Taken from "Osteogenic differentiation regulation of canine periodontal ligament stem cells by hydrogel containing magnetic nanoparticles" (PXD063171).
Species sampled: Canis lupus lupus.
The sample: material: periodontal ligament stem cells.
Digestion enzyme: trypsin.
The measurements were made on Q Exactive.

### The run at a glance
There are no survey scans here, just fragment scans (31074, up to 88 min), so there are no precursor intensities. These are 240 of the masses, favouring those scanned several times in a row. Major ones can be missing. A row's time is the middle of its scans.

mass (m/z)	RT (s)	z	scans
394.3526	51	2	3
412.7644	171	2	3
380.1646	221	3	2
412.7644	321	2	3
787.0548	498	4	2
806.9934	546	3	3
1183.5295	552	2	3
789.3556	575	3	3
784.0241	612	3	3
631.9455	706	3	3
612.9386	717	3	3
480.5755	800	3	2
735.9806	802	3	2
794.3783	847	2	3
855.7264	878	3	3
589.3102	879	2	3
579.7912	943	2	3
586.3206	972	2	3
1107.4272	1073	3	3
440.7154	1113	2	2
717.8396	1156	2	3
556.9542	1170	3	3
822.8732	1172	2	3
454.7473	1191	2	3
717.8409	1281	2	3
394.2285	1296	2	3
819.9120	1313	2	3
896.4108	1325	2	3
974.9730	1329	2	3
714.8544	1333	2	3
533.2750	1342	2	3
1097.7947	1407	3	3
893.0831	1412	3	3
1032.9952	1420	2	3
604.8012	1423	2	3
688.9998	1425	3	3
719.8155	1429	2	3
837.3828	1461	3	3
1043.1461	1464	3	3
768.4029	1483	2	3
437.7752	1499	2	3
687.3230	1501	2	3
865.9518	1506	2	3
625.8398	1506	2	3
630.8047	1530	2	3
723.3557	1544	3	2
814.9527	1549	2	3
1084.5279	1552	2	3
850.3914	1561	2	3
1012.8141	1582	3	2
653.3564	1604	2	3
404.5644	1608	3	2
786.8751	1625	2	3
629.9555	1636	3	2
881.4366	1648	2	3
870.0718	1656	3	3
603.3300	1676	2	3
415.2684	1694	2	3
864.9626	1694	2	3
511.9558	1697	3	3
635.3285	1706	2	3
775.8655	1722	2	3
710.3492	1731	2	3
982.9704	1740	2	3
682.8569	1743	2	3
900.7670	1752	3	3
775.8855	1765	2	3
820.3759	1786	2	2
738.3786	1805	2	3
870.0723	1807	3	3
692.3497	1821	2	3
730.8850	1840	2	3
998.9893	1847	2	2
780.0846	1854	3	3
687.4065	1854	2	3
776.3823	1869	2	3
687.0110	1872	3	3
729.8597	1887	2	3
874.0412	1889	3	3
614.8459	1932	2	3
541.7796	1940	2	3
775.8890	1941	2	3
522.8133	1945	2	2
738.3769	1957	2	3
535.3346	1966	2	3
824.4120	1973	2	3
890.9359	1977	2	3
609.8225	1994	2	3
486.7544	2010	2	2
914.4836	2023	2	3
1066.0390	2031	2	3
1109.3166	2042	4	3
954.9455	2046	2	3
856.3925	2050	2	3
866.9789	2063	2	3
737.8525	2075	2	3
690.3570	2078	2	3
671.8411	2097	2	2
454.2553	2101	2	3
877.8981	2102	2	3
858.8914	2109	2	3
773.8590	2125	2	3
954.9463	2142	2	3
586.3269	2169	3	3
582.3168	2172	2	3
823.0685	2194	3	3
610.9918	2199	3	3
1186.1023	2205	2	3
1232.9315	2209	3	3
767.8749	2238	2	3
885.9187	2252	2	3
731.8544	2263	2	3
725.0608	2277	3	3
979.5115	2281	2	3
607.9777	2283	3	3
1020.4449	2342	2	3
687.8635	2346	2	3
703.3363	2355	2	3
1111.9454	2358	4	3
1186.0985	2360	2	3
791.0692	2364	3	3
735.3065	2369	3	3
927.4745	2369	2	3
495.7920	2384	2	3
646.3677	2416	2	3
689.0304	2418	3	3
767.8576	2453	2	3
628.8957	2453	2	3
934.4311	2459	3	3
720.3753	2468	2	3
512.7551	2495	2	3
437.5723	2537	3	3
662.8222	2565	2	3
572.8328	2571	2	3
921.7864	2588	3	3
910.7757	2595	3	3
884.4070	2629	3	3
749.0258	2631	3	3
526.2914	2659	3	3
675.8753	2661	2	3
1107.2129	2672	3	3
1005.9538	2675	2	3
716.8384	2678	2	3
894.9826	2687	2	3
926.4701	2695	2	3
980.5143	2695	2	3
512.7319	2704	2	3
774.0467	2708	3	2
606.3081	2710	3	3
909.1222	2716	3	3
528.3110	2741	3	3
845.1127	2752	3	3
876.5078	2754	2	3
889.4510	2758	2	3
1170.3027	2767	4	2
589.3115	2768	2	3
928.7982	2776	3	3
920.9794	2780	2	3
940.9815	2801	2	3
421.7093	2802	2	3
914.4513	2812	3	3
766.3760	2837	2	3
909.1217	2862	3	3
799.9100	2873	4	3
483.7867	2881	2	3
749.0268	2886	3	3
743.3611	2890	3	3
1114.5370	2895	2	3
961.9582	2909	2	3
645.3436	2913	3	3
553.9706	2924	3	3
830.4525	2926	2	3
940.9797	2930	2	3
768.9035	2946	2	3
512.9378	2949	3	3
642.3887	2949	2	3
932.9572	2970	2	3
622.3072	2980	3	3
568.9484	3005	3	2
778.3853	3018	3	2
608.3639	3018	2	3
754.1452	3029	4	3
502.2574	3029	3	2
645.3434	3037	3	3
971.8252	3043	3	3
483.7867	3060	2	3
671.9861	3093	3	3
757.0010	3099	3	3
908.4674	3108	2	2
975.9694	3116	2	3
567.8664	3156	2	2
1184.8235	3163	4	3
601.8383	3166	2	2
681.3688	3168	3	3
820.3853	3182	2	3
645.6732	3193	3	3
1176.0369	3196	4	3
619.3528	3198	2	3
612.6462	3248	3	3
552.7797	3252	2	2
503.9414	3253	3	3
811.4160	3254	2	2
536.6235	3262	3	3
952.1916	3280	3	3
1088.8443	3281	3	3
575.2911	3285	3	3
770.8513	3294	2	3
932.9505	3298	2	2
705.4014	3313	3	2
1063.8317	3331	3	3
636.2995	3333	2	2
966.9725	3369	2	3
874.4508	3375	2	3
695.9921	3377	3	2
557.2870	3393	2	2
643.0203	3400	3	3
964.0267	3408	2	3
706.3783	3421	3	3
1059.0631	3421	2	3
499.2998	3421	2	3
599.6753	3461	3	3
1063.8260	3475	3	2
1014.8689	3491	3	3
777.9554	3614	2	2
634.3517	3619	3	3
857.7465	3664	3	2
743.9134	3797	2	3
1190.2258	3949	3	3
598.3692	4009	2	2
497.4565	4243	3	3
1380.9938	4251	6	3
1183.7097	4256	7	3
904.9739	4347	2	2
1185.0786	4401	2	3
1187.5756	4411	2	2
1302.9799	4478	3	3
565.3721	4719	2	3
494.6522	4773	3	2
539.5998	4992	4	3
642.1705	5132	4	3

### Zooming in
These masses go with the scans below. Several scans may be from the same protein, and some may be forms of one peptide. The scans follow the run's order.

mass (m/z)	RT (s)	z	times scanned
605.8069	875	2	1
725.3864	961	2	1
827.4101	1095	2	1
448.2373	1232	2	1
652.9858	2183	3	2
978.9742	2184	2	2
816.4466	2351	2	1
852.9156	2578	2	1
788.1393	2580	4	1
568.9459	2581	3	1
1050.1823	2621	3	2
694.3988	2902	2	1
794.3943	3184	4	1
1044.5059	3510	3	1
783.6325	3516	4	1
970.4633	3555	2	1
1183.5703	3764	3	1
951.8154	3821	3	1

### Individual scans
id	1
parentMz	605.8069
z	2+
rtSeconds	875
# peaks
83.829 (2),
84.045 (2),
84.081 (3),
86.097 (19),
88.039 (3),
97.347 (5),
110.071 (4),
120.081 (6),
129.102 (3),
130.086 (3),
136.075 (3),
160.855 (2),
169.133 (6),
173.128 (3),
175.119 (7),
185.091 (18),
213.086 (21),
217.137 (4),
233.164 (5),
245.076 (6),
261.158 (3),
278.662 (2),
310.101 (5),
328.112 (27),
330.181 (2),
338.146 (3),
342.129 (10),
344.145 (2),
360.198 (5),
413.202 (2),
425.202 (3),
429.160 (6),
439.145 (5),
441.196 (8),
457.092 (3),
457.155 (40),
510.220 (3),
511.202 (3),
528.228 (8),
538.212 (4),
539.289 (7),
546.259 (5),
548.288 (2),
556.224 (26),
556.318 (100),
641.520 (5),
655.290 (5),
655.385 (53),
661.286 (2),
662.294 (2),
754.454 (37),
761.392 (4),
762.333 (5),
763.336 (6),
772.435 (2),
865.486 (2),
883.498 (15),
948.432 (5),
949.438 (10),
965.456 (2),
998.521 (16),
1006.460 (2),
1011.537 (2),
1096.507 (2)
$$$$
ID: DPDEVVPVGQR 0.99
Protein: Integral membrane protein 2B (A0A8C0RSF8)
Annotation: 175.119 y1+, 360.198 y3+, 556.318 y5+, 278.662 y5++, 655.385 y6+, 754.454 y7+, 883.498 y8+, 998.521 y9+, 548.288 y10++, 213.086 b2+, 328.112 b3+, 457.155 b4+, 556.224 b5+, 655.290 b6+, 539.289 y5-NH3+, 865.486 y8-H2O+, 310.101 b3-H2O+, 439.145 b4-H2O+, 538.212 b5-H2O+, 88.039 a1+, 185.091 a2+, 429.160 a4+, 528.228 a5+, 245.076 int(DE), 342.129 int(PDE), 344.145 int(DEV), 441.196 int(PDEV), 84.045 immonium E-H2O

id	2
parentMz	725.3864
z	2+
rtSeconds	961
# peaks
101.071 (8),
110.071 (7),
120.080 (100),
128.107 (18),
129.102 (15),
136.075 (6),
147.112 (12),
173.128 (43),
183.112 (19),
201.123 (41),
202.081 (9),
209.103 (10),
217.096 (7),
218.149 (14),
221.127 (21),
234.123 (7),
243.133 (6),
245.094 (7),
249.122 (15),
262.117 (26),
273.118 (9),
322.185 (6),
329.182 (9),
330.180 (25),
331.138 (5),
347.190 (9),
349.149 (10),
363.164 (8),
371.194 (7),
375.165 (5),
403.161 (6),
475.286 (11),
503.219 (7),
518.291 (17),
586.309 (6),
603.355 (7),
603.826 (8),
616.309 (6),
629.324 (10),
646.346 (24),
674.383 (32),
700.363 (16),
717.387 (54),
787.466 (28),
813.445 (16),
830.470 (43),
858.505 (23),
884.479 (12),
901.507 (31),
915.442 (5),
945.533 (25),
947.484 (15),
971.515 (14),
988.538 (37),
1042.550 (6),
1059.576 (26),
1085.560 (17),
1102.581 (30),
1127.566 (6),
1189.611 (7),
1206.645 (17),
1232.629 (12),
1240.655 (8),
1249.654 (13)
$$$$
ID: VTFNSALAQK(carb)EAK 0.90
Protein: Integral membrane protein 2B (A0A8C0RSF8)
Annotation: 147.112 y1+, 218.149 y2+, 347.190 y3+, 518.291 y4+, 646.346 y5+, 717.387 y6+, 830.470 y7+, 901.507 y8+, 988.538 y9+, 1102.581 y10+, 1249.654 y11+, 201.123 b2+, 1232.629 b11+, 129.102 y1-H2O+, 329.182 y3-H2O+, 629.324 y5-NH3+, 700.363 y6-NH3+, 813.445 y7-NH3+, 884.479 y8-NH3+, 971.515 y9-NH3+, 183.112 b2-H2O+, 330.180 b3-H2O+, 1085.560 b10-H2O+, 173.128 a2+, 202.081 int(NS), 221.127 int(TF-CO), 234.123 int(FN-CO), 249.122 int(TF), 262.117 int(FN), 273.118 int(NSA), 331.138 int(FNS-H2O), 349.149 int(FNS), 363.164 int(TFN), 101.071 immonium Q, 120.080 immonium F

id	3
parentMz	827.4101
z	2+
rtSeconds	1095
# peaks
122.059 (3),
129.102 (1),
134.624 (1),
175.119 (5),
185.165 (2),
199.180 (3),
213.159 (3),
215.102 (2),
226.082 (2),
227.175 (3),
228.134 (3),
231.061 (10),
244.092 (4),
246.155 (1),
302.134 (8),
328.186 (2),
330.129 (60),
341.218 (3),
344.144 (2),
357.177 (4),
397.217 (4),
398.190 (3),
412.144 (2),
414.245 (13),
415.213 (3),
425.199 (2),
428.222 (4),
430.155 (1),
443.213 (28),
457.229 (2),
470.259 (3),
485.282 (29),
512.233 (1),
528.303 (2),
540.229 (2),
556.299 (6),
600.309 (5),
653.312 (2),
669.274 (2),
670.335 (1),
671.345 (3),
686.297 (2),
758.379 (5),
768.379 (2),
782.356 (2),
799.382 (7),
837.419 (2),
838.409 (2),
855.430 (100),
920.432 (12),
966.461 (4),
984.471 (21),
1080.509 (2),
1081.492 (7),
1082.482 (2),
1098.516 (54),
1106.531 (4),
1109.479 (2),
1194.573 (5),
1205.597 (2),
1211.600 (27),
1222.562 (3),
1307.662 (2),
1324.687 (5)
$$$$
ID: DDVLLNEPSADAPAAR 0.99
Protein: Integral membrane protein 2B (A0A8C0RSF8)
Annotation: 175.119 y1+, 246.155 y2+, 414.245 y4+, 485.282 y5+, 600.309 y6+, 671.345 y7+, 758.379 y8+, 855.430 y9+, 428.222 y9++, 984.471 y10+, 1098.516 y11+, 1211.600 y12+, 1324.687 y13+, 231.061 b2+, 330.129 b3+, 443.213 b4+, 556.299 b5+, 670.335 b6+, 799.382 b7+, 397.217 y4-NH3+, 837.419 y9-H2O+, 838.409 y9-NH3+, 966.461 y10-H2O+, 1080.509 y11-H2O+, 1081.492 y11-NH3+, 1194.573 y12-NH3+, 1307.662 y13-NH3+, 425.199 b4-H2O+, 653.312 b6-NH3+, 782.356 b7-NH3+, 1222.562 b12-H2O+, 302.134 a3+, 528.303 a5+, 185.165 int(VL-CO), 199.180 int(LL-CO), 213.159 int(VL), 215.102 int(DV), 226.082 int(NE-H2O), 227.175 int(LL), 228.134 int(LN), 244.092 int(NE), 328.186 int(DVL), 341.218 int(LLN), 357.177 int(LNE), 470.259 int(LLNE)

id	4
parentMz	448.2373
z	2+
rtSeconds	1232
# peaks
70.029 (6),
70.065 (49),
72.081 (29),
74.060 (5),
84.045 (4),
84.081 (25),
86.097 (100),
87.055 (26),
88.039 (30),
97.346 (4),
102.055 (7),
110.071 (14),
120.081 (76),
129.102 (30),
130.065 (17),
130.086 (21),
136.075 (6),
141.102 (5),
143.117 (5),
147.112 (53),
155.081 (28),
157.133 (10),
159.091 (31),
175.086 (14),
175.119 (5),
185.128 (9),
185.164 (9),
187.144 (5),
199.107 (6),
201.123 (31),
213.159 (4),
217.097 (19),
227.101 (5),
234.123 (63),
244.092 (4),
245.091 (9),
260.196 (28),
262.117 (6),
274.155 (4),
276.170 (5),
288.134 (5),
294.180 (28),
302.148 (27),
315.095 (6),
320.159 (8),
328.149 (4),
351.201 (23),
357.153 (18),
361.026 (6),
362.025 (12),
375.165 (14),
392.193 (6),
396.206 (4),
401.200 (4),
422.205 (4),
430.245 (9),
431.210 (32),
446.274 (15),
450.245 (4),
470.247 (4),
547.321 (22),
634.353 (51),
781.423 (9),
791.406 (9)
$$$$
ID: NFSTWLK 0.99
Protein: Moesin (MSN, A0A8C0NFX2)
Annotation: 147.112 y1+, 260.196 y2+, 446.274 y3+, 547.321 y4+, 634.353 y5+, 781.423 y6+, 262.117 b2+, 129.102 y1-H2O+, 130.086 y1-NH3+, 245.091 b2-NH3+, 87.055 a1+, 234.123 a2+, 288.134 int(TW), 357.153 int(STW-H2O), 375.165 int(STW), 74.060 immonium T, 84.081 immonium K-NH3, 86.097 immonium L/I, 120.081 immonium F, 159.091 immonium W

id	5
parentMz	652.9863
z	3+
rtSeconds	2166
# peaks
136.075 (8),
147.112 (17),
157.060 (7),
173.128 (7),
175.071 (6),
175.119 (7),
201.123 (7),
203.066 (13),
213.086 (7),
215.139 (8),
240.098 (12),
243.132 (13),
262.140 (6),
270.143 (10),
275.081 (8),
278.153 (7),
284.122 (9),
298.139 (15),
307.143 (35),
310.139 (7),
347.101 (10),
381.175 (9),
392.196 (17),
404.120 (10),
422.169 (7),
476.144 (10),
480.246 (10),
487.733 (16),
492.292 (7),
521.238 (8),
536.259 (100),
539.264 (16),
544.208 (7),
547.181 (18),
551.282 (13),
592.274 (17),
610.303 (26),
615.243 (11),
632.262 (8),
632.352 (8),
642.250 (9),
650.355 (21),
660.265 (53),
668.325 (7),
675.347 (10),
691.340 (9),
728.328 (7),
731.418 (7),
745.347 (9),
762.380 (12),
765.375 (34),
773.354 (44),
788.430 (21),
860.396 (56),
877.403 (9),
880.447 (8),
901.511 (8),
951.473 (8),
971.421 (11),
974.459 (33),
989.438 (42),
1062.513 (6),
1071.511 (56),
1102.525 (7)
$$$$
ID: C(cam)GEEALIIPPDAVAVDC(cam)K 0.99
Protein: Integral membrane protein 2B (A0A8C0RSF8)
Annotation: 147.112 y1+, 307.143 y2+, 422.169 y3+, 521.238 y4+, 592.274 y5+, 691.340 y6+, 762.380 y7+, 877.403 y8+, 974.459 y9+, 487.733 y9++, 1071.511 y10+, 536.259 y10++, 347.101 b3+, 476.144 b4+, 547.181 b5+, 660.265 b6+, 773.354 b7+, 745.347 y7-NH3+, 642.250 b6-H2O+, 213.086 int(PD), 284.122 int(PDA), 310.139 int(PPD), 381.175 int(PPDA), 480.246 int(PPDAV), 551.282 int(PPDAVA)

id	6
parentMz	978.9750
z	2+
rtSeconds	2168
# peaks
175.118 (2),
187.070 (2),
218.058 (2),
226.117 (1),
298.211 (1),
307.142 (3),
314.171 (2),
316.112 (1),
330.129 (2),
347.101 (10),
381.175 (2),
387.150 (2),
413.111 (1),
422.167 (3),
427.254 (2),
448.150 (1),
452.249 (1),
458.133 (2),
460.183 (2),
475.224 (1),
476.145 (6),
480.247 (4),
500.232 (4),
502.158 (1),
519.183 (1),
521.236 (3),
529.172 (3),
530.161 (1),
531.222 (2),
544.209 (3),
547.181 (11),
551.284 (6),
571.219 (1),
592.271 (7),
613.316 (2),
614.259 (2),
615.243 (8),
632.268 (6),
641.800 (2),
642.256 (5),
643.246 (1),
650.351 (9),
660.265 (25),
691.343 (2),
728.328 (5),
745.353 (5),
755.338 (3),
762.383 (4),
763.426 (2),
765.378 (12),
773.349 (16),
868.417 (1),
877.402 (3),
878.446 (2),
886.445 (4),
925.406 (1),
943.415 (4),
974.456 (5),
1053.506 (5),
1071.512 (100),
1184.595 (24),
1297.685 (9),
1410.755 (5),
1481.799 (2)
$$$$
The same neutral mass as scan 5, at another charge and at about the same time. Shared peaks include that scan's y3+, y4+, y5+, y6+, y7+, y8+, y9+ and y10+.
ID: C(cam)GEEALIIPPDAVAVDC(cam)K 0.99
Protein: Integral membrane protein 2B (A0A8C0RSF8)
Annotation: 307.142 y2+, 422.167 y3+, 521.236 y4+, 592.271 y5+, 691.343 y6+, 762.383 y7+, 877.402 y8+, 974.456 y9+, 1071.512 y10+, 1184.595 y11+, 1297.685 y12+, 1410.755 y13+, 1481.799 y14+, 218.058 b2+, 347.101 b3+, 476.145 b4+, 547.181 b5+, 660.265 b6+, 773.349 b7+, 886.445 b8+, 745.353 y7-NH3+, 1053.506 y10-H2O+, 458.133 b4-H2O+, 529.172 b5-H2O+, 642.256 b6-H2O+, 755.338 b7-H2O+, 868.417 b8-H2O+, 448.150 a4+, 519.183 a5+, 632.268 a6+, 187.070 int(GE), 298.211 int(ALI), 314.171 int(EAL), 316.112 int(GEE), 330.129 int(EEA), 381.175 int(PPDA), 387.150 int(GEEA), 427.254 int(EALI), 480.247 int(PPDAV), 551.284 int(PPDAVA)

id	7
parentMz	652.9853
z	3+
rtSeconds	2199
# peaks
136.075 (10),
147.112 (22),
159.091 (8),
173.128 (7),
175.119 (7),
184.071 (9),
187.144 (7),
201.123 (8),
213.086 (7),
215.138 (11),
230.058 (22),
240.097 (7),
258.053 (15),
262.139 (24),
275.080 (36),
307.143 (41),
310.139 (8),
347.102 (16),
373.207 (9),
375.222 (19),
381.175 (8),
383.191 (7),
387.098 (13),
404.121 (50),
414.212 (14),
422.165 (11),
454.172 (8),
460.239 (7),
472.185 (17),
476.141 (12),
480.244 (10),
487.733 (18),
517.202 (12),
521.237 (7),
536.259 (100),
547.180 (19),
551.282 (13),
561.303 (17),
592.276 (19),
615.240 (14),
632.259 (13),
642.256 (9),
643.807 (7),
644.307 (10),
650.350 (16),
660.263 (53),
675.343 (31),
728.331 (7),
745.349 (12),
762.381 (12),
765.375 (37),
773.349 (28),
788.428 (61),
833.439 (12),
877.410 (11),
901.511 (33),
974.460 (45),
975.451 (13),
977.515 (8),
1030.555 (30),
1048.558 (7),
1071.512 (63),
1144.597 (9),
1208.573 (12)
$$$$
Same neutral mass as scan 6, at another charge. Recurring here: scan 6's y2+, y3+, y4+, y5+, y7+, y8+, y9+ and y10+.
ID: C(cam)GEEALIIPPDAVAVDC(cam)K 0.99
Protein: Integral membrane protein 2B (A0A8C0RSF8)
Annotation: 147.112 y1+, 307.143 y2+, 422.165 y3+, 521.237 y4+, 592.276 y5+, 762.381 y7+, 877.410 y8+, 974.460 y9+, 487.733 y9++, 1071.512 y10+, 536.259 y10++, 347.102 b3+, 476.141 b4+, 547.180 b5+, 660.263 b6+, 773.349 b7+, 745.349 y7-NH3+, 642.256 b6-H2O+, 213.086 int(PD), 310.139 int(PPD), 381.175 int(PPDA), 383.191 int(PDAV), 480.244 int(PPDAV), 551.282 int(PPDAVA)

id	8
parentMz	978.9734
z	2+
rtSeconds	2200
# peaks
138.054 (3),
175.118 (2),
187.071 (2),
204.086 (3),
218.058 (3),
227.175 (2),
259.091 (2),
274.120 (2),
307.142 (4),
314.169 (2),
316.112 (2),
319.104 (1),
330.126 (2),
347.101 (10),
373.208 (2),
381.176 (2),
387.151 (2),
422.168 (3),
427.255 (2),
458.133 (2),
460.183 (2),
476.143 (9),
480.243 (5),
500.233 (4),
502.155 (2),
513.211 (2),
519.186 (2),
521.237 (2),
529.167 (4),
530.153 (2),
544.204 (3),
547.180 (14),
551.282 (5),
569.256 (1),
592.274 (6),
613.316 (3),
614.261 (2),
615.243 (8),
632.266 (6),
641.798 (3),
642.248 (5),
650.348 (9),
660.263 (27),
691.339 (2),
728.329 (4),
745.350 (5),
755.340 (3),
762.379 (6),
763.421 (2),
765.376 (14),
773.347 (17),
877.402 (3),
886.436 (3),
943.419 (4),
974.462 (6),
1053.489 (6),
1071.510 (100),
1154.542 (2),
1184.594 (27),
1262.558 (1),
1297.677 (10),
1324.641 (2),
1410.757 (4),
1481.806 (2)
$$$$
The same neutral mass as scan 7, in a different charge state and at about the same time. Recurring here: scan 7's y2+, y3+, y4+, y5+, y7+, y8+, y9+ and y10+.
ID: C(cam)GEEALIIPPDAVAVDC(cam)K 0.99
Protein: Integral membrane protein 2B (A0A8C0RSF8)
Annotation: 307.142 y2+, 422.168 y3+, 521.237 y4+, 592.274 y5+, 691.339 y6+, 762.379 y7+, 877.402 y8+, 974.462 y9+, 1071.510 y10+, 1184.594 y11+, 1297.677 y12+, 1410.757 y13+, 1481.806 y14+, 218.058 b2+, 347.101 b3+, 476.143 b4+, 547.180 b5+, 660.263 b6+, 773.347 b7+, 886.436 b8+, 745.350 y7-NH3+, 458.133 b4-H2O+, 529.167 b5-H2O+, 642.248 b6-H2O+, 755.340 b7-H2O+, 319.104 a3+, 519.186 a5+, 632.266 a6+, 187.071 int(GE), 227.175 int(LI), 259.091 int(EE), 314.169 int(EAL), 316.112 int(GEE), 330.126 int(EEA), 381.176 int(PPDA), 387.151 int(GEEA), 427.255 int(EALI), 480.243 int(PPDAV), 551.282 int(PPDAVA)

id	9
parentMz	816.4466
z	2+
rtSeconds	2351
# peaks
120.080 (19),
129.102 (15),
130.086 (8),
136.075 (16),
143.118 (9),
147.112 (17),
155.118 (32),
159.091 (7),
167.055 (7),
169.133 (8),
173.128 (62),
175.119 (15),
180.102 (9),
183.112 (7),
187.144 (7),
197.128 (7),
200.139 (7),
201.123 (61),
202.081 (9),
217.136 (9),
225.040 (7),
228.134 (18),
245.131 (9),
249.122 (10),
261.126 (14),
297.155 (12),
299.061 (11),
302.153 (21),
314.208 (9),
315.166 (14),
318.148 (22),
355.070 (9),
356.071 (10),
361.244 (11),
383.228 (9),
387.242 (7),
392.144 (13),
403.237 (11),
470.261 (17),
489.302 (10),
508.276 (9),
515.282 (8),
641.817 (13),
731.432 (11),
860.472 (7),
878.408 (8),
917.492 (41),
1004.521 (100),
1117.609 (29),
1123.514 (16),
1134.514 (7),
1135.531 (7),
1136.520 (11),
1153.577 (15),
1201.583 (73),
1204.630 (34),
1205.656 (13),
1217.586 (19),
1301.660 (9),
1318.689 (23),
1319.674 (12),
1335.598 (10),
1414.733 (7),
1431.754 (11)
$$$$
ID: SILNSLSGEELQTLK 0.99
Protein: Family with sequence similarity 114 member A2 (A0A8C0Q9W4)
Annotation: 147.112 y1+, 361.244 y3+, 489.302 y4+, 731.432 y6+, 860.472 y7+, 917.492 y8+, 1004.521 y9+, 1117.609 y10+, 1204.630 y11+, 1318.689 y12+, 1431.754 y13+, 201.123 b2+, 314.208 b3+, 515.282 b5+, 129.102 y1-H2O+, 130.086 y1-NH3+, 1301.660 y12-NH3+, 1414.733 y13-NH3+, 183.112 b2-H2O+, 173.128 a2+, 200.139 int(LN-CO), 202.081 int(NS), 228.134 int(LN), 297.155 int(LNS-H2O), 315.166 int(LNS)

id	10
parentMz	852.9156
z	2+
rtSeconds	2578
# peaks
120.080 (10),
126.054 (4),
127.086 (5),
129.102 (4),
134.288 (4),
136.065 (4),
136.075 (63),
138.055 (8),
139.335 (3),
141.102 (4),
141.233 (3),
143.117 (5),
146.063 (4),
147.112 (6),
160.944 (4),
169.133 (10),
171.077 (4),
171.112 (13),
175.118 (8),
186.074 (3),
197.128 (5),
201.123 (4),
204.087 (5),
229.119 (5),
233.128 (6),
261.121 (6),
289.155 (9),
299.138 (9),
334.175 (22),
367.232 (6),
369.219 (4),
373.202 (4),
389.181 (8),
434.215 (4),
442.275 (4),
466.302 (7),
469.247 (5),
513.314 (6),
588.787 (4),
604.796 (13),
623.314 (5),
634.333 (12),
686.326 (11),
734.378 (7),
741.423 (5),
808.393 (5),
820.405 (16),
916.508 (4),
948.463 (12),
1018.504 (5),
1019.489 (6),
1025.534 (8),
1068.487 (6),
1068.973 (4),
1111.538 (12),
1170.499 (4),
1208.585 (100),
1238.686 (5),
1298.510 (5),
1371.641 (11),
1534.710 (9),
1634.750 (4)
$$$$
ID: VAYYPYQWSLMQR 0.99
Protein: NADH dehydrogenase [ubiquinone] 1 alpha subcomplex subunit 1 (NDUFA1, A0A8C0YYZ7)
Annotation: 175.118 y1+, 434.215 y3+, 634.333 y5+, 820.405 y6+, 948.463 y7+, 1111.538 y8+, 1208.585 y9+, 604.796 y9++, 1371.641 y10+, 686.326 y10++, 1534.710 y11+, 171.112 b2+, 334.175 b3+, 143.117 a2+, 201.123 int(SL), 233.128 int(YP-CO), 261.121 int(YP), 389.181 int(PYQ), 136.075 immonium Y

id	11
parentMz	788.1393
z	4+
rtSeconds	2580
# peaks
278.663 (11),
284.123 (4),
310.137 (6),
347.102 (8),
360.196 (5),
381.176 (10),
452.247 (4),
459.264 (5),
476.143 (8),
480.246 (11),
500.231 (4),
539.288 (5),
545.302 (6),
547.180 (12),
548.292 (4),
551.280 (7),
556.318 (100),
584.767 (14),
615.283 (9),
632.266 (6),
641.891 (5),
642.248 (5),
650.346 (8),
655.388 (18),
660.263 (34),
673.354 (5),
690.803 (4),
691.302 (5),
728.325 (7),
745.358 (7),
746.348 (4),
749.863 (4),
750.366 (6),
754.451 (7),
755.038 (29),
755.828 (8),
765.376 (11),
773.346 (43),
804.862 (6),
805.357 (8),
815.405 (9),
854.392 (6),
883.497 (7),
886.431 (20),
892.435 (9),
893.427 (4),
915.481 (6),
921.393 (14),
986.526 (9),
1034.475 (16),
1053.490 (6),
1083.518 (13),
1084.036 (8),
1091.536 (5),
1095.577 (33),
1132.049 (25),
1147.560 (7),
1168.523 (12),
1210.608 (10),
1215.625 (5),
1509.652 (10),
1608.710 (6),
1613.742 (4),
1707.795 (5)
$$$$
ID: C(cam)GEEALIIPPDAVAVDC(cam)KDPDEVVPVGQR via the M+1 peak 0.99
Protein: Integral membrane protein 2B (A0A8C0RSF8)
Annotation: 360.196 y3+, 459.264 y4+, 556.318 y5+, 278.663 y5++, 655.388 y6+, 754.451 y7+, 883.497 y8+, 1095.577 y10+, 548.292 y10++, 1210.608 y11+, 749.863 y13++, 1613.742 y14+, 892.435 y16++, 1083.518 y20++, 1132.049 y21++, 755.038 y21+++, 347.102 b3+, 476.143 b4+, 547.180 b5+, 660.263 b6+, 773.346 b7+, 886.431 b8+, 539.288 y5-NH3+, 642.248 b6-H2O+, 632.266 a6+, 284.123 int(PDA), 310.137 int(PPD), 381.176 int(PPDA), 480.246 int(PPDAV), 551.280 int(PPDAVA), 750.366 y13++ isotope

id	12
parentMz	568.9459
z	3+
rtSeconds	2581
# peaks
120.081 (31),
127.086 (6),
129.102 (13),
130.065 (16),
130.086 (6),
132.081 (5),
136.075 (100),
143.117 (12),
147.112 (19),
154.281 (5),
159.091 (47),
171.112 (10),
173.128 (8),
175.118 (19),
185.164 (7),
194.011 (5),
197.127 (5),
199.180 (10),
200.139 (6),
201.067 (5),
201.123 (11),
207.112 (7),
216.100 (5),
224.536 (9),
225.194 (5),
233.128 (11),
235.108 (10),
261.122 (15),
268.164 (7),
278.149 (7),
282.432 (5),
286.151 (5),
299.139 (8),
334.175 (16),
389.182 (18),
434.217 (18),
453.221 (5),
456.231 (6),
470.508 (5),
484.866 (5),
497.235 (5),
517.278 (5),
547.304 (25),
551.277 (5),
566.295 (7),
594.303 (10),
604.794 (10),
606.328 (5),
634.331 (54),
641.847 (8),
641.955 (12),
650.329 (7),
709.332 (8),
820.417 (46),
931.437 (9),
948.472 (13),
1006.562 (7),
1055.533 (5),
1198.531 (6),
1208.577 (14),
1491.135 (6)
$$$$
Same neutral mass as scan 10, in a different charge state and at about the same time. Shared peaks include scan 10's b3+, y1+, y3+, y5+, y6+, y7+, y9+ and y9++.
ID: VAYYPYQWSLMQR 0.99
Protein: NADH dehydrogenase [ubiquinone] 1 alpha subcomplex subunit 1 (NDUFA1, A0A8C0YYZ7)
Annotation: 175.118 y1+, 434.217 y3+, 547.304 y4+, 634.331 y5+, 820.417 y6+, 948.472 y7+, 1208.577 y9+, 604.794 y9++, 171.112 b2+, 334.175 b3+, 497.235 b4+, 286.151 y2-NH3+, 931.437 y7-NH3+, 143.117 a2+, 173.128 int(SL-CO), 201.123 int(SL), 207.112 int(AY-CO), 233.128 int(YP-CO), 235.108 int(AY), 261.122 int(YP), 389.182 int(PYQ), 136.075 immonium Y, 159.091 immonium W

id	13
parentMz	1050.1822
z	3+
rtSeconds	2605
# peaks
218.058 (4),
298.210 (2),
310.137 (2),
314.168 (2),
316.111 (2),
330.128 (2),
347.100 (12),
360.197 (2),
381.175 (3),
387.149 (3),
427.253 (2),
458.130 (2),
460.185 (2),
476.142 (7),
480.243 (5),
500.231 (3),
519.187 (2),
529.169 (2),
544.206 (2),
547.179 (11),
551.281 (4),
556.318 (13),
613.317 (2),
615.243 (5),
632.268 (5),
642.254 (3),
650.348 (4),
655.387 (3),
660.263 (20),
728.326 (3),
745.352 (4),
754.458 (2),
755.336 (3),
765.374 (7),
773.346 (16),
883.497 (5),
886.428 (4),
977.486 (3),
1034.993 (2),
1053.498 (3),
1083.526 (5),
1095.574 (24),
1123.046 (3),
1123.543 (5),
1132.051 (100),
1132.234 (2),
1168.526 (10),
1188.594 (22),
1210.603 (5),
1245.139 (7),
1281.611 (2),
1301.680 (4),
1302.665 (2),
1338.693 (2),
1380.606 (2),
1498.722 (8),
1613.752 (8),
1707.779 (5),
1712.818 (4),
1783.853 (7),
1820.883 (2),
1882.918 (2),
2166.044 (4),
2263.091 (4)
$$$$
Compared with scan 5, the neutral mass is about 1191.59 Da heavier. Shared peaks include that scan's b3+, b4+, b5+, b6+ and b7+. Shifted by that mass: scan 5's y1+ to 1338.693 (y12+ here), y2+ to 1498.722 (y13+ here), y3+ to 1613.752 (y14+ here), y4+ to 1712.818 (y15+ here), y5+ to 1783.853 (y16+ here).
ID: C(cam)GEEALIIPPDAVAVDC(cam)KDPDEVVPVGQR 0.99
Protein: Integral membrane protein 2B (A0A8C0RSF8)
Annotation: 360.197 y3+, 556.318 y5+, 655.387 y6+, 754.458 y7+, 883.497 y8+, 1095.574 y10+, 1210.603 y11+, 1338.693 y12+, 1498.722 y13+, 1613.752 y14+, 1712.818 y15+, 1783.853 y16+, 1882.918 y17+, 977.486 y18++, 1034.993 y19++, 2166.044 y20+, 1083.526 y20++, 2263.091 y21+, 1132.051 y21++, 1188.594 y22++, 1245.139 y23++, 1301.680 y24++, 218.058 b2+, 347.100 b3+, 476.142 b4+, 547.179 b5+, 660.263 b6+, 773.346 b7+, 886.428 b8+, 1123.046 y21-H2O++, 1123.543 y21-NH3++, 458.130 b4-H2O+, 529.169 b5-H2O+, 642.254 b6-H2O+, 755.336 b7-H2O+, 519.187 a5+, 632.268 a6+, 745.352 a7+, 298.210 int(ALI), 310.137 int(PPD), 314.168 int(EAL), 316.111 int(GEE), 330.128 int(EEA), 381.175 int(PPDA), 387.149 int(GEEA), 427.253 int(EALI), 480.243 int(PPDAV), 551.281 int(PPDAVA)

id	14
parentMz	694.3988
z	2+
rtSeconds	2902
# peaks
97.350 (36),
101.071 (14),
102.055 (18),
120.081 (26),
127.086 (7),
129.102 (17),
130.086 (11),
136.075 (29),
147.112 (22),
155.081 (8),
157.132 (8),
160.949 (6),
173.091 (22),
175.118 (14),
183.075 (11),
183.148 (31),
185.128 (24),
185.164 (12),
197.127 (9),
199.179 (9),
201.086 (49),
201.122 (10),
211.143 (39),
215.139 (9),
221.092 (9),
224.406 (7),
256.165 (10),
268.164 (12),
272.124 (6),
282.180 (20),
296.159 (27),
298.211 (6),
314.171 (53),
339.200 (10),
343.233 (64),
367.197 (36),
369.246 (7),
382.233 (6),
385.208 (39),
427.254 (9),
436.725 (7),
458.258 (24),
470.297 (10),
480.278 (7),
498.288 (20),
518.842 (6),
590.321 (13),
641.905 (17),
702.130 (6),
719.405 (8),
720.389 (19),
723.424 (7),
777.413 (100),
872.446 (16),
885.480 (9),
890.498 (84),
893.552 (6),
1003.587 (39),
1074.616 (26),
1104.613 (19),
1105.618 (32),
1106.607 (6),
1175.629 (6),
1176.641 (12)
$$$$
ID: EALALIGYVDPVK 0.99
Protein: Calcium-independent phospholipase A2-gamma (PNPLA8, A0A8C0S9W8)
Annotation: 147.112 y1+, 343.233 y3+, 458.258 y4+, 720.389 y6+, 777.413 y7+, 890.498 y8+, 1003.587 y9+, 1074.616 y10+, 201.086 b2+, 314.171 b3+, 385.208 b4+, 498.288 b5+, 129.102 y1-H2O+, 130.086 y1-NH3+, 183.075 b2-H2O+, 296.159 b3-H2O+, 367.197 b4-H2O+, 480.278 b5-H2O+, 102.055 a1+, 173.091 a2+, 470.297 a5+, 157.132 int(AL-CO), 185.128 int(AL), 197.127 int(PV), 221.092 int(GY), 256.165 int(ALA), 298.211 int(LAL), 369.246 int(ALAL), 136.075 immonium Y

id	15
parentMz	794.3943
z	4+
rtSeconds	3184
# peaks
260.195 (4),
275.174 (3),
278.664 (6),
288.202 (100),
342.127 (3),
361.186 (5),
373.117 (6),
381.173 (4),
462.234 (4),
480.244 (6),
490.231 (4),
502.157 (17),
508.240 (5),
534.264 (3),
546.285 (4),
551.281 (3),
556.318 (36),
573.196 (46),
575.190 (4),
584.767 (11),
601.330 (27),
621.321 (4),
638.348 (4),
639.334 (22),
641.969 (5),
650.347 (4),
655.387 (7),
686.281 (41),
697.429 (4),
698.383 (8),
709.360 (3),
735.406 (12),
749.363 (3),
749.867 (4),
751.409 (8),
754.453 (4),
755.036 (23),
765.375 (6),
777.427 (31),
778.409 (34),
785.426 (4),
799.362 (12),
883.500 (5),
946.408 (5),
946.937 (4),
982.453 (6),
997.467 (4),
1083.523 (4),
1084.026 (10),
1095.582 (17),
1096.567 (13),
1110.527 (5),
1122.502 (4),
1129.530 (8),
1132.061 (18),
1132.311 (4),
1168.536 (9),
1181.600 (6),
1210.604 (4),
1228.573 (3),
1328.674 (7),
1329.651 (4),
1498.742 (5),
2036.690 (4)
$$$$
Relative to scan 13, this peptide measures about 26.02 Da heavier. Recurring here: that scan's y6+, y7+, y8+, y10+, y11+, y13+, y20++ and y21++. Moved by the same mass: that scan's b3+ to 373.117, b4+ to 502.157, b5+ to 573.196, b6+ to 686.281, b7+ to 799.362.
ID: (+26)-C(cam)GEEALIIPPDAVAVDC(cam)KDPDEVVPVGQR 0.90
Protein: Integral membrane protein 2B (A0A8C0RSF8)
Annotation: 556.318 y5+, 278.664 y5++, 655.387 y6+, 754.453 y7+, 883.500 y8+, 1095.582 y10+, 1210.604 y11+, 1498.742 y13+, 749.867 y13++, 1083.523 y20++, 1132.061 y21++, 755.036 y21+++, 373.117 b3+, 502.157 b4+, 573.196 b5+, 686.281 b6+, 799.362 b7+, 1328.674 y25-NH3++, 342.127 int(PDE), 381.173 int(PPDA), 480.244 int(PPDAV), 551.281 int(PPDAVA)

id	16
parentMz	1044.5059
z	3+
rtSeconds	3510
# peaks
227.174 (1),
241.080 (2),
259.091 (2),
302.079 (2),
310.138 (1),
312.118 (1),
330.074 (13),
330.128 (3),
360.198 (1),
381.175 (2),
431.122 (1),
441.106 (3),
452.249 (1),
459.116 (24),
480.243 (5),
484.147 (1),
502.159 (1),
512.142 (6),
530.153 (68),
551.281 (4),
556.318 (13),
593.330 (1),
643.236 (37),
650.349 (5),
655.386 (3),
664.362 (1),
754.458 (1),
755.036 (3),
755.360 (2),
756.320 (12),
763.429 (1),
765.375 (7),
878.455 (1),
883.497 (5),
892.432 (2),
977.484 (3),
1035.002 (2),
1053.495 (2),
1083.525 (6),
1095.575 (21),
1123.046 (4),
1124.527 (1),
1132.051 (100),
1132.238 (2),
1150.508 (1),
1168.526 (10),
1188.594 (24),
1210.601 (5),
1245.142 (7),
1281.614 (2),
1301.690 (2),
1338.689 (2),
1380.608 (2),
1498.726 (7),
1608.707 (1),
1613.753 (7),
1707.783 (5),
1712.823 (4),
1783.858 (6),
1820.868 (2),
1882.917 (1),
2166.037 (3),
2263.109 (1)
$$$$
Relative to scan 13, the neutral mass is about 17.03 Da lighter. The peaks in common include that scan's y18++, y19++, y20+, y20++, y21+, y21++, y22++ and y23++. Moved by the same mass: that scan's b3+ to 330.074, b4+ to 459.116, b5+ to 530.153, b6+ to 643.236, b7+ to 756.320.
ID: C(pyrocam)GEEALIIPPDAVAVDC(cam)KDPDEVVPVGQR 0.70
Protein: Integral membrane protein 2B (A0A8C0RSF8), if the peptide is right
Annotation: 360.198 y3+, 556.318 y5+, 655.386 y6+, 754.458 y7+, 883.497 y8+, 1095.575 y10+, 1210.601 y11+, 1338.689 y12+, 1498.726 y13+, 1613.753 y14+, 1712.823 y15+, 1783.858 y16+, 892.432 y16++, 1882.917 y17+, 977.484 y18++, 1035.002 y19++, 2166.037 y20+, 1083.525 y20++, 2263.109 y21+, 1132.051 y21++, 1188.594 y22++, 1245.142 y23++, 330.074 b3+, 459.116 b4+, 530.153 b5+, 643.236 b6+, 756.320 b7+, 1123.046 y21-H2O++, 441.106 b4-H2O+, 512.142 b5-H2O+, 302.079 a3+, 431.122 a4+, 502.159 a5+, 227.174 int(LI), 241.080 int(EE-H2O), 259.091 int(EE), 310.138 int(PPD), 312.118 int(EEA-H2O), 330.128 int(EEA), 381.175 int(PPDA), 480.243 int(PPDAV), 551.281 int(PPDAVA)

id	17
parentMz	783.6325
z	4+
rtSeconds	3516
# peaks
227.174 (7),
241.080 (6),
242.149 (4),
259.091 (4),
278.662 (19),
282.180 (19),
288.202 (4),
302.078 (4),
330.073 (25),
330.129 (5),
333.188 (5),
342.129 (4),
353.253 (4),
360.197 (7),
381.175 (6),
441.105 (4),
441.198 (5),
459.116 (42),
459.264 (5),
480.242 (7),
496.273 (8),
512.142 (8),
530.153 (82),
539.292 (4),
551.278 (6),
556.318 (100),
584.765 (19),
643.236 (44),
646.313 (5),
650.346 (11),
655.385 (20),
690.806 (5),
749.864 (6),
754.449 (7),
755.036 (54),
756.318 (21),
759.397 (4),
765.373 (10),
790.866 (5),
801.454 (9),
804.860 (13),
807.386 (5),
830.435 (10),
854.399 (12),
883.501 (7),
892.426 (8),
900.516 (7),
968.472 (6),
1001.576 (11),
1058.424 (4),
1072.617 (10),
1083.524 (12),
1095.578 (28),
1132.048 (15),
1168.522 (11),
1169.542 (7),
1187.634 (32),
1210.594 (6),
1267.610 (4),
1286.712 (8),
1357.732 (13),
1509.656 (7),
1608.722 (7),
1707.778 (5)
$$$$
Against scan 13, the neutral mass is about 17.02 Da lighter. The peaks in common include scan 13's y5+, y6+, y7+, y8+, y10+, y11+, y20++ and y21++. Moved by the same mass: scan 13's b3+ to 330.073, b4+ to 459.116, b5+ to 530.153, b6+ to 643.236, b7+ to 756.318.
ID: C(pyrocam)GEEALIIPPDAVAVDC(cam)KDPDEVVPVGQR 0.70
Protein: Integral membrane protein 2B (A0A8C0RSF8), if the peptide is right
Annotation: 360.197 y3+, 459.264 y4+, 556.318 y5+, 278.662 y5++, 655.385 y6+, 754.449 y7+, 883.501 y8+, 1095.578 y10+, 1210.594 y11+, 749.864 y13++, 807.386 y14++, 892.426 y16++, 1083.524 y20++, 1132.048 y21++, 755.036 y21+++, 330.073 b3+, 459.116 b4+, 530.153 b5+, 643.236 b6+, 756.318 b7+, 539.292 y5-NH3+, 968.472 y18-H2O++, 441.105 b4-H2O+, 512.142 b5-H2O+, 302.078 a3+, 227.174 int(LI), 241.080 int(EE-H2O), 242.149 int(AVA), 259.091 int(EE), 330.129 int(EEA), 342.129 int(PDE), 381.175 int(PPDA), 441.198 int(PDEV), 480.242 int(PPDAV), 551.278 int(PPDAVA)

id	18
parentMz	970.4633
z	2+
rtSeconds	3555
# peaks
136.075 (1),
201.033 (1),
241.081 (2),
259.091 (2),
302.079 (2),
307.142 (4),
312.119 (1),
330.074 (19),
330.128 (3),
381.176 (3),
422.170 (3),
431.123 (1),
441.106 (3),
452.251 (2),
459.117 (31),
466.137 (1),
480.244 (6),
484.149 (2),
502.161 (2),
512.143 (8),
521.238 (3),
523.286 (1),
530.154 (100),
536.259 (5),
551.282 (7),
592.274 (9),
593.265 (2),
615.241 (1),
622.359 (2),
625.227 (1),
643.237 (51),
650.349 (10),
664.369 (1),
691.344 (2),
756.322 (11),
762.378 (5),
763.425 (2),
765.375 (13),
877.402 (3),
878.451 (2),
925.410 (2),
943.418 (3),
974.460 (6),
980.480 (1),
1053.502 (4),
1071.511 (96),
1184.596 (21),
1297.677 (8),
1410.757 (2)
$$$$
Compared with scan 8, the neutral mass is about 17.02 Da lighter. Recurring here: scan 8's y6+, y7+, y8+, y9+, y10+, y11+, y12+ and y13+. Moved by the same mass: that scan's b2+ to 201.033, b3+ to 330.074, b4+ to 459.117, b5+ to 530.154, b6+ to 643.237.
ID: C(pyrocam)GEEALIIPPDAVAVDC(cam)K 0.75
Protein: Integral membrane protein 2B (A0A8C0RSF8), if the peptide is right
Annotation: 307.142 y2+, 422.170 y3+, 521.238 y4+, 592.274 y5+, 691.344 y6+, 762.378 y7+, 877.402 y8+, 974.460 y9+, 1071.511 y10+, 536.259 y10++, 1184.596 y11+, 1297.677 y12+, 1410.757 y13+, 201.033 b2+, 330.074 b3+, 459.117 b4+, 530.154 b5+, 643.237 b6+, 756.322 b7+, 1053.502 y10-H2O+, 441.106 b4-H2O+, 512.143 b5-H2O+, 625.227 b6-H2O+, 302.079 a3+, 431.123 a4+, 502.161 a5+, 615.241 a6+, 241.081 int(EE-H2O), 259.091 int(EE), 312.119 int(EEA-H2O), 330.128 int(EEA), 381.176 int(PPDA), 480.244 int(PPDAV), 551.282 int(PPDAVA)

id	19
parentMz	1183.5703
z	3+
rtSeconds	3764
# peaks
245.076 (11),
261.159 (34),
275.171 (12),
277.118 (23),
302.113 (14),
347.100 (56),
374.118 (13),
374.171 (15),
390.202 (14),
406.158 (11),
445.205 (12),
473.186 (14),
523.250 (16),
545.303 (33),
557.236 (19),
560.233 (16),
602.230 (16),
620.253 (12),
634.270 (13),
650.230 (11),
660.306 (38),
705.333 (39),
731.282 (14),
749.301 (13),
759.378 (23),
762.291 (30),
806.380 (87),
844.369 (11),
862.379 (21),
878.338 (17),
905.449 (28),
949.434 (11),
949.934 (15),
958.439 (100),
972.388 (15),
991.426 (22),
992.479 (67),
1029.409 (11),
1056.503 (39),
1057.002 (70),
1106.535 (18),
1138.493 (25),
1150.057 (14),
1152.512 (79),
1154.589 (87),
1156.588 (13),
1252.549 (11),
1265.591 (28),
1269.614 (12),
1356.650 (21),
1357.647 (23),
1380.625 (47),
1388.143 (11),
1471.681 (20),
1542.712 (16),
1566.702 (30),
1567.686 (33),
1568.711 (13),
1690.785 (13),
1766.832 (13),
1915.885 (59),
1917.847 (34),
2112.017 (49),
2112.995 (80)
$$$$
ID: IFEEDEVEFISVPVPEFADSDPANIVHDFNK 0.90
Protein: Integral membrane protein 2B (A0A8C0RSF8)
Annotation: 523.250 y4+, 660.306 y5+, 759.378 y6+, 1154.589 y10+, 1269.614 y11+, 1356.650 y12+, 1471.681 y13+, 1542.712 y14+, 1915.885 y17+, 958.439 y17++, 2112.017 y19+, 1056.503 y19++, 261.159 b2+, 390.202 b3+, 634.270 b5+, 862.379 b7+, 991.426 b8+, 1138.493 b9+, 949.434 y17-H2O++, 949.934 y17-NH3++, 844.369 b7-H2O+, 374.118 int(EED), 374.171 int(PEF), 406.158 int(FEE), 445.205 int(PEFA), 473.186 int(EDEV), 560.233 int(PEFAD), 1057.002 y19++ isotope, 1357.647 y12+ isotope

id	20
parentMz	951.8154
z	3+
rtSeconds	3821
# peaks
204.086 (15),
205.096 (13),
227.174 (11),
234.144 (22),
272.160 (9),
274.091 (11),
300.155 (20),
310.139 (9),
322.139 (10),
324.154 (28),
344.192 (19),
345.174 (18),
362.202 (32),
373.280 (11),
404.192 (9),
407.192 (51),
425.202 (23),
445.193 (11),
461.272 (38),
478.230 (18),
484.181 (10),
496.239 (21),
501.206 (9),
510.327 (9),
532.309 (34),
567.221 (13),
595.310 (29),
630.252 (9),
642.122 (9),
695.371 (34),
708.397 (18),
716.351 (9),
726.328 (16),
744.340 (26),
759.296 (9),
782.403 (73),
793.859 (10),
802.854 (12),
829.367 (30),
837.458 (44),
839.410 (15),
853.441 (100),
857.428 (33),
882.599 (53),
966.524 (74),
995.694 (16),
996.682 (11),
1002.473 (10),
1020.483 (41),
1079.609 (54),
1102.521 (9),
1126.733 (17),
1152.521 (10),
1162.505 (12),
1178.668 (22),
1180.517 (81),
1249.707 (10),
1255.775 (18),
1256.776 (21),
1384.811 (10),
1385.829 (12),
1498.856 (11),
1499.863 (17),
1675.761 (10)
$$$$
ID: EGILSDEIYC(cam)PPETAVLLASYAVQSK 0.99
Protein: Moesin (MSN, A0A8C0NFX2)
Annotation: 234.144 y2+, 362.202 y3+, 461.272 y4+, 532.309 y5+, 695.371 y6+, 782.403 y7+, 853.441 y8+, 966.524 y9+, 1079.609 y10+, 1178.668 y11+, 1249.707 y12+, 837.458 y16++, 300.155 b3+, 744.340 b7+, 857.428 b8+, 1020.483 b9+, 1180.517 b10+, 1675.761 b15+, 344.192 y3-H2O+, 345.174 y3-NH3+, 726.328 b7-H2O+, 839.410 b8-H2O+, 1002.473 b9-H2O+, 1162.505 b10-H2O+, 272.160 a3+, 1152.521 a10+, 227.174 int(IL), 322.139 int(ASY), 324.154 int(PPE), 425.202 int(PPET), 445.193 int(LSDE), 496.239 int(PPETA), 595.310 int(PPETAV)

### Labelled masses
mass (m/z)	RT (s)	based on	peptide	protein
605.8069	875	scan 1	DPDEVVPVGQR	Integral membrane protein 2B (A0A8C0RSF8)
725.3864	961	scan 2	VTFNSALAQK(carb)EAK	Integral membrane protein 2B (A0A8C0RSF8)
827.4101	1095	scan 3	DDVLLNEPSADAPAAR	Integral membrane protein 2B (A0A8C0RSF8)
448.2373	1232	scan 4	NFSTWLK	MSN
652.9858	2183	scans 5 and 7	C(cam)GEEALIIPPDAVAVDC(cam)K	Integral membrane protein 2B (A0A8C0RSF8)
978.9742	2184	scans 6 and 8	C(cam)GEEALIIPPDAVAVDC(cam)K	Integral membrane protein 2B (A0A8C0RSF8)
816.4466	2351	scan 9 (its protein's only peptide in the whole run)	SILNSLSGEELQTLK	Family with sequence similarity 114 member A2 (A0A8C0Q9W4) (rests on one peptide)
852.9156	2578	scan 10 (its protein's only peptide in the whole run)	VAYYPYQWSLMQR	NDUFA1 (rests on one peptide)
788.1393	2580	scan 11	C(cam)GEEALIIPPDAVAVDC(cam)KDPDEVVPVGQR via the M+1 peak	Integral membrane protein 2B (A0A8C0RSF8)
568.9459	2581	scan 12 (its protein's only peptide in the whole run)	VAYYPYQWSLMQR	NDUFA1 (rests on one peptide)
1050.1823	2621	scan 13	C(cam)GEEALIIPPDAVAVDC(cam)KDPDEVVPVGQR	Integral membrane protein 2B (A0A8C0RSF8)
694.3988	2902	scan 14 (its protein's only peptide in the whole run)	EALALIGYVDPVK	PNPLA8 (rests on one peptide)
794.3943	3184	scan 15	(+26)-C(cam)GEEALIIPPDAVAVDC(cam)KDPDEVVPVGQR	Integral membrane protein 2B (A0A8C0RSF8)
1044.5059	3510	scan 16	C(pyrocam)GEEALIIPPDAVAVDC(cam)KDPDEVVPVGQR (uncertain)	Integral membrane protein 2B (A0A8C0RSF8), if the peptide is right
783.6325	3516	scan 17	C(pyrocam)GEEALIIPPDAVAVDC(cam)KDPDEVVPVGQR (uncertain)	Integral membrane protein 2B (A0A8C0RSF8), if the peptide is right
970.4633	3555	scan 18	C(pyrocam)GEEALIIPPDAVAVDC(cam)K (uncertain)	Integral membrane protein 2B (A0A8C0RSF8), if the peptide is right
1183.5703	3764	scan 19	IFEEDEVEFISVPVPEFADSDPANIVHDFNK	Integral membrane protein 2B (A0A8C0RSF8)
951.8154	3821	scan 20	EGILSDEIYC(cam)PPETAVLLASYAVQSK	MSN

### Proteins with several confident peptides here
- Scans 1, 2, 3, 5, 6, 7, 8, 11, 13, 15 and 19: 6 peptides of Integral membrane protein 2B (A0A8C0RSF8). These scans cover residues 261-273, 279-307, 353-368 and 378-408 of its 501 residues. Scans 16, 17 and 18 may belong here too.
- Scans 4 and 20: 2 peptides of Moesin (MSN, A0A8C0NFX2). These scans cover residues 70-76 and 124-149 of its 593 residues.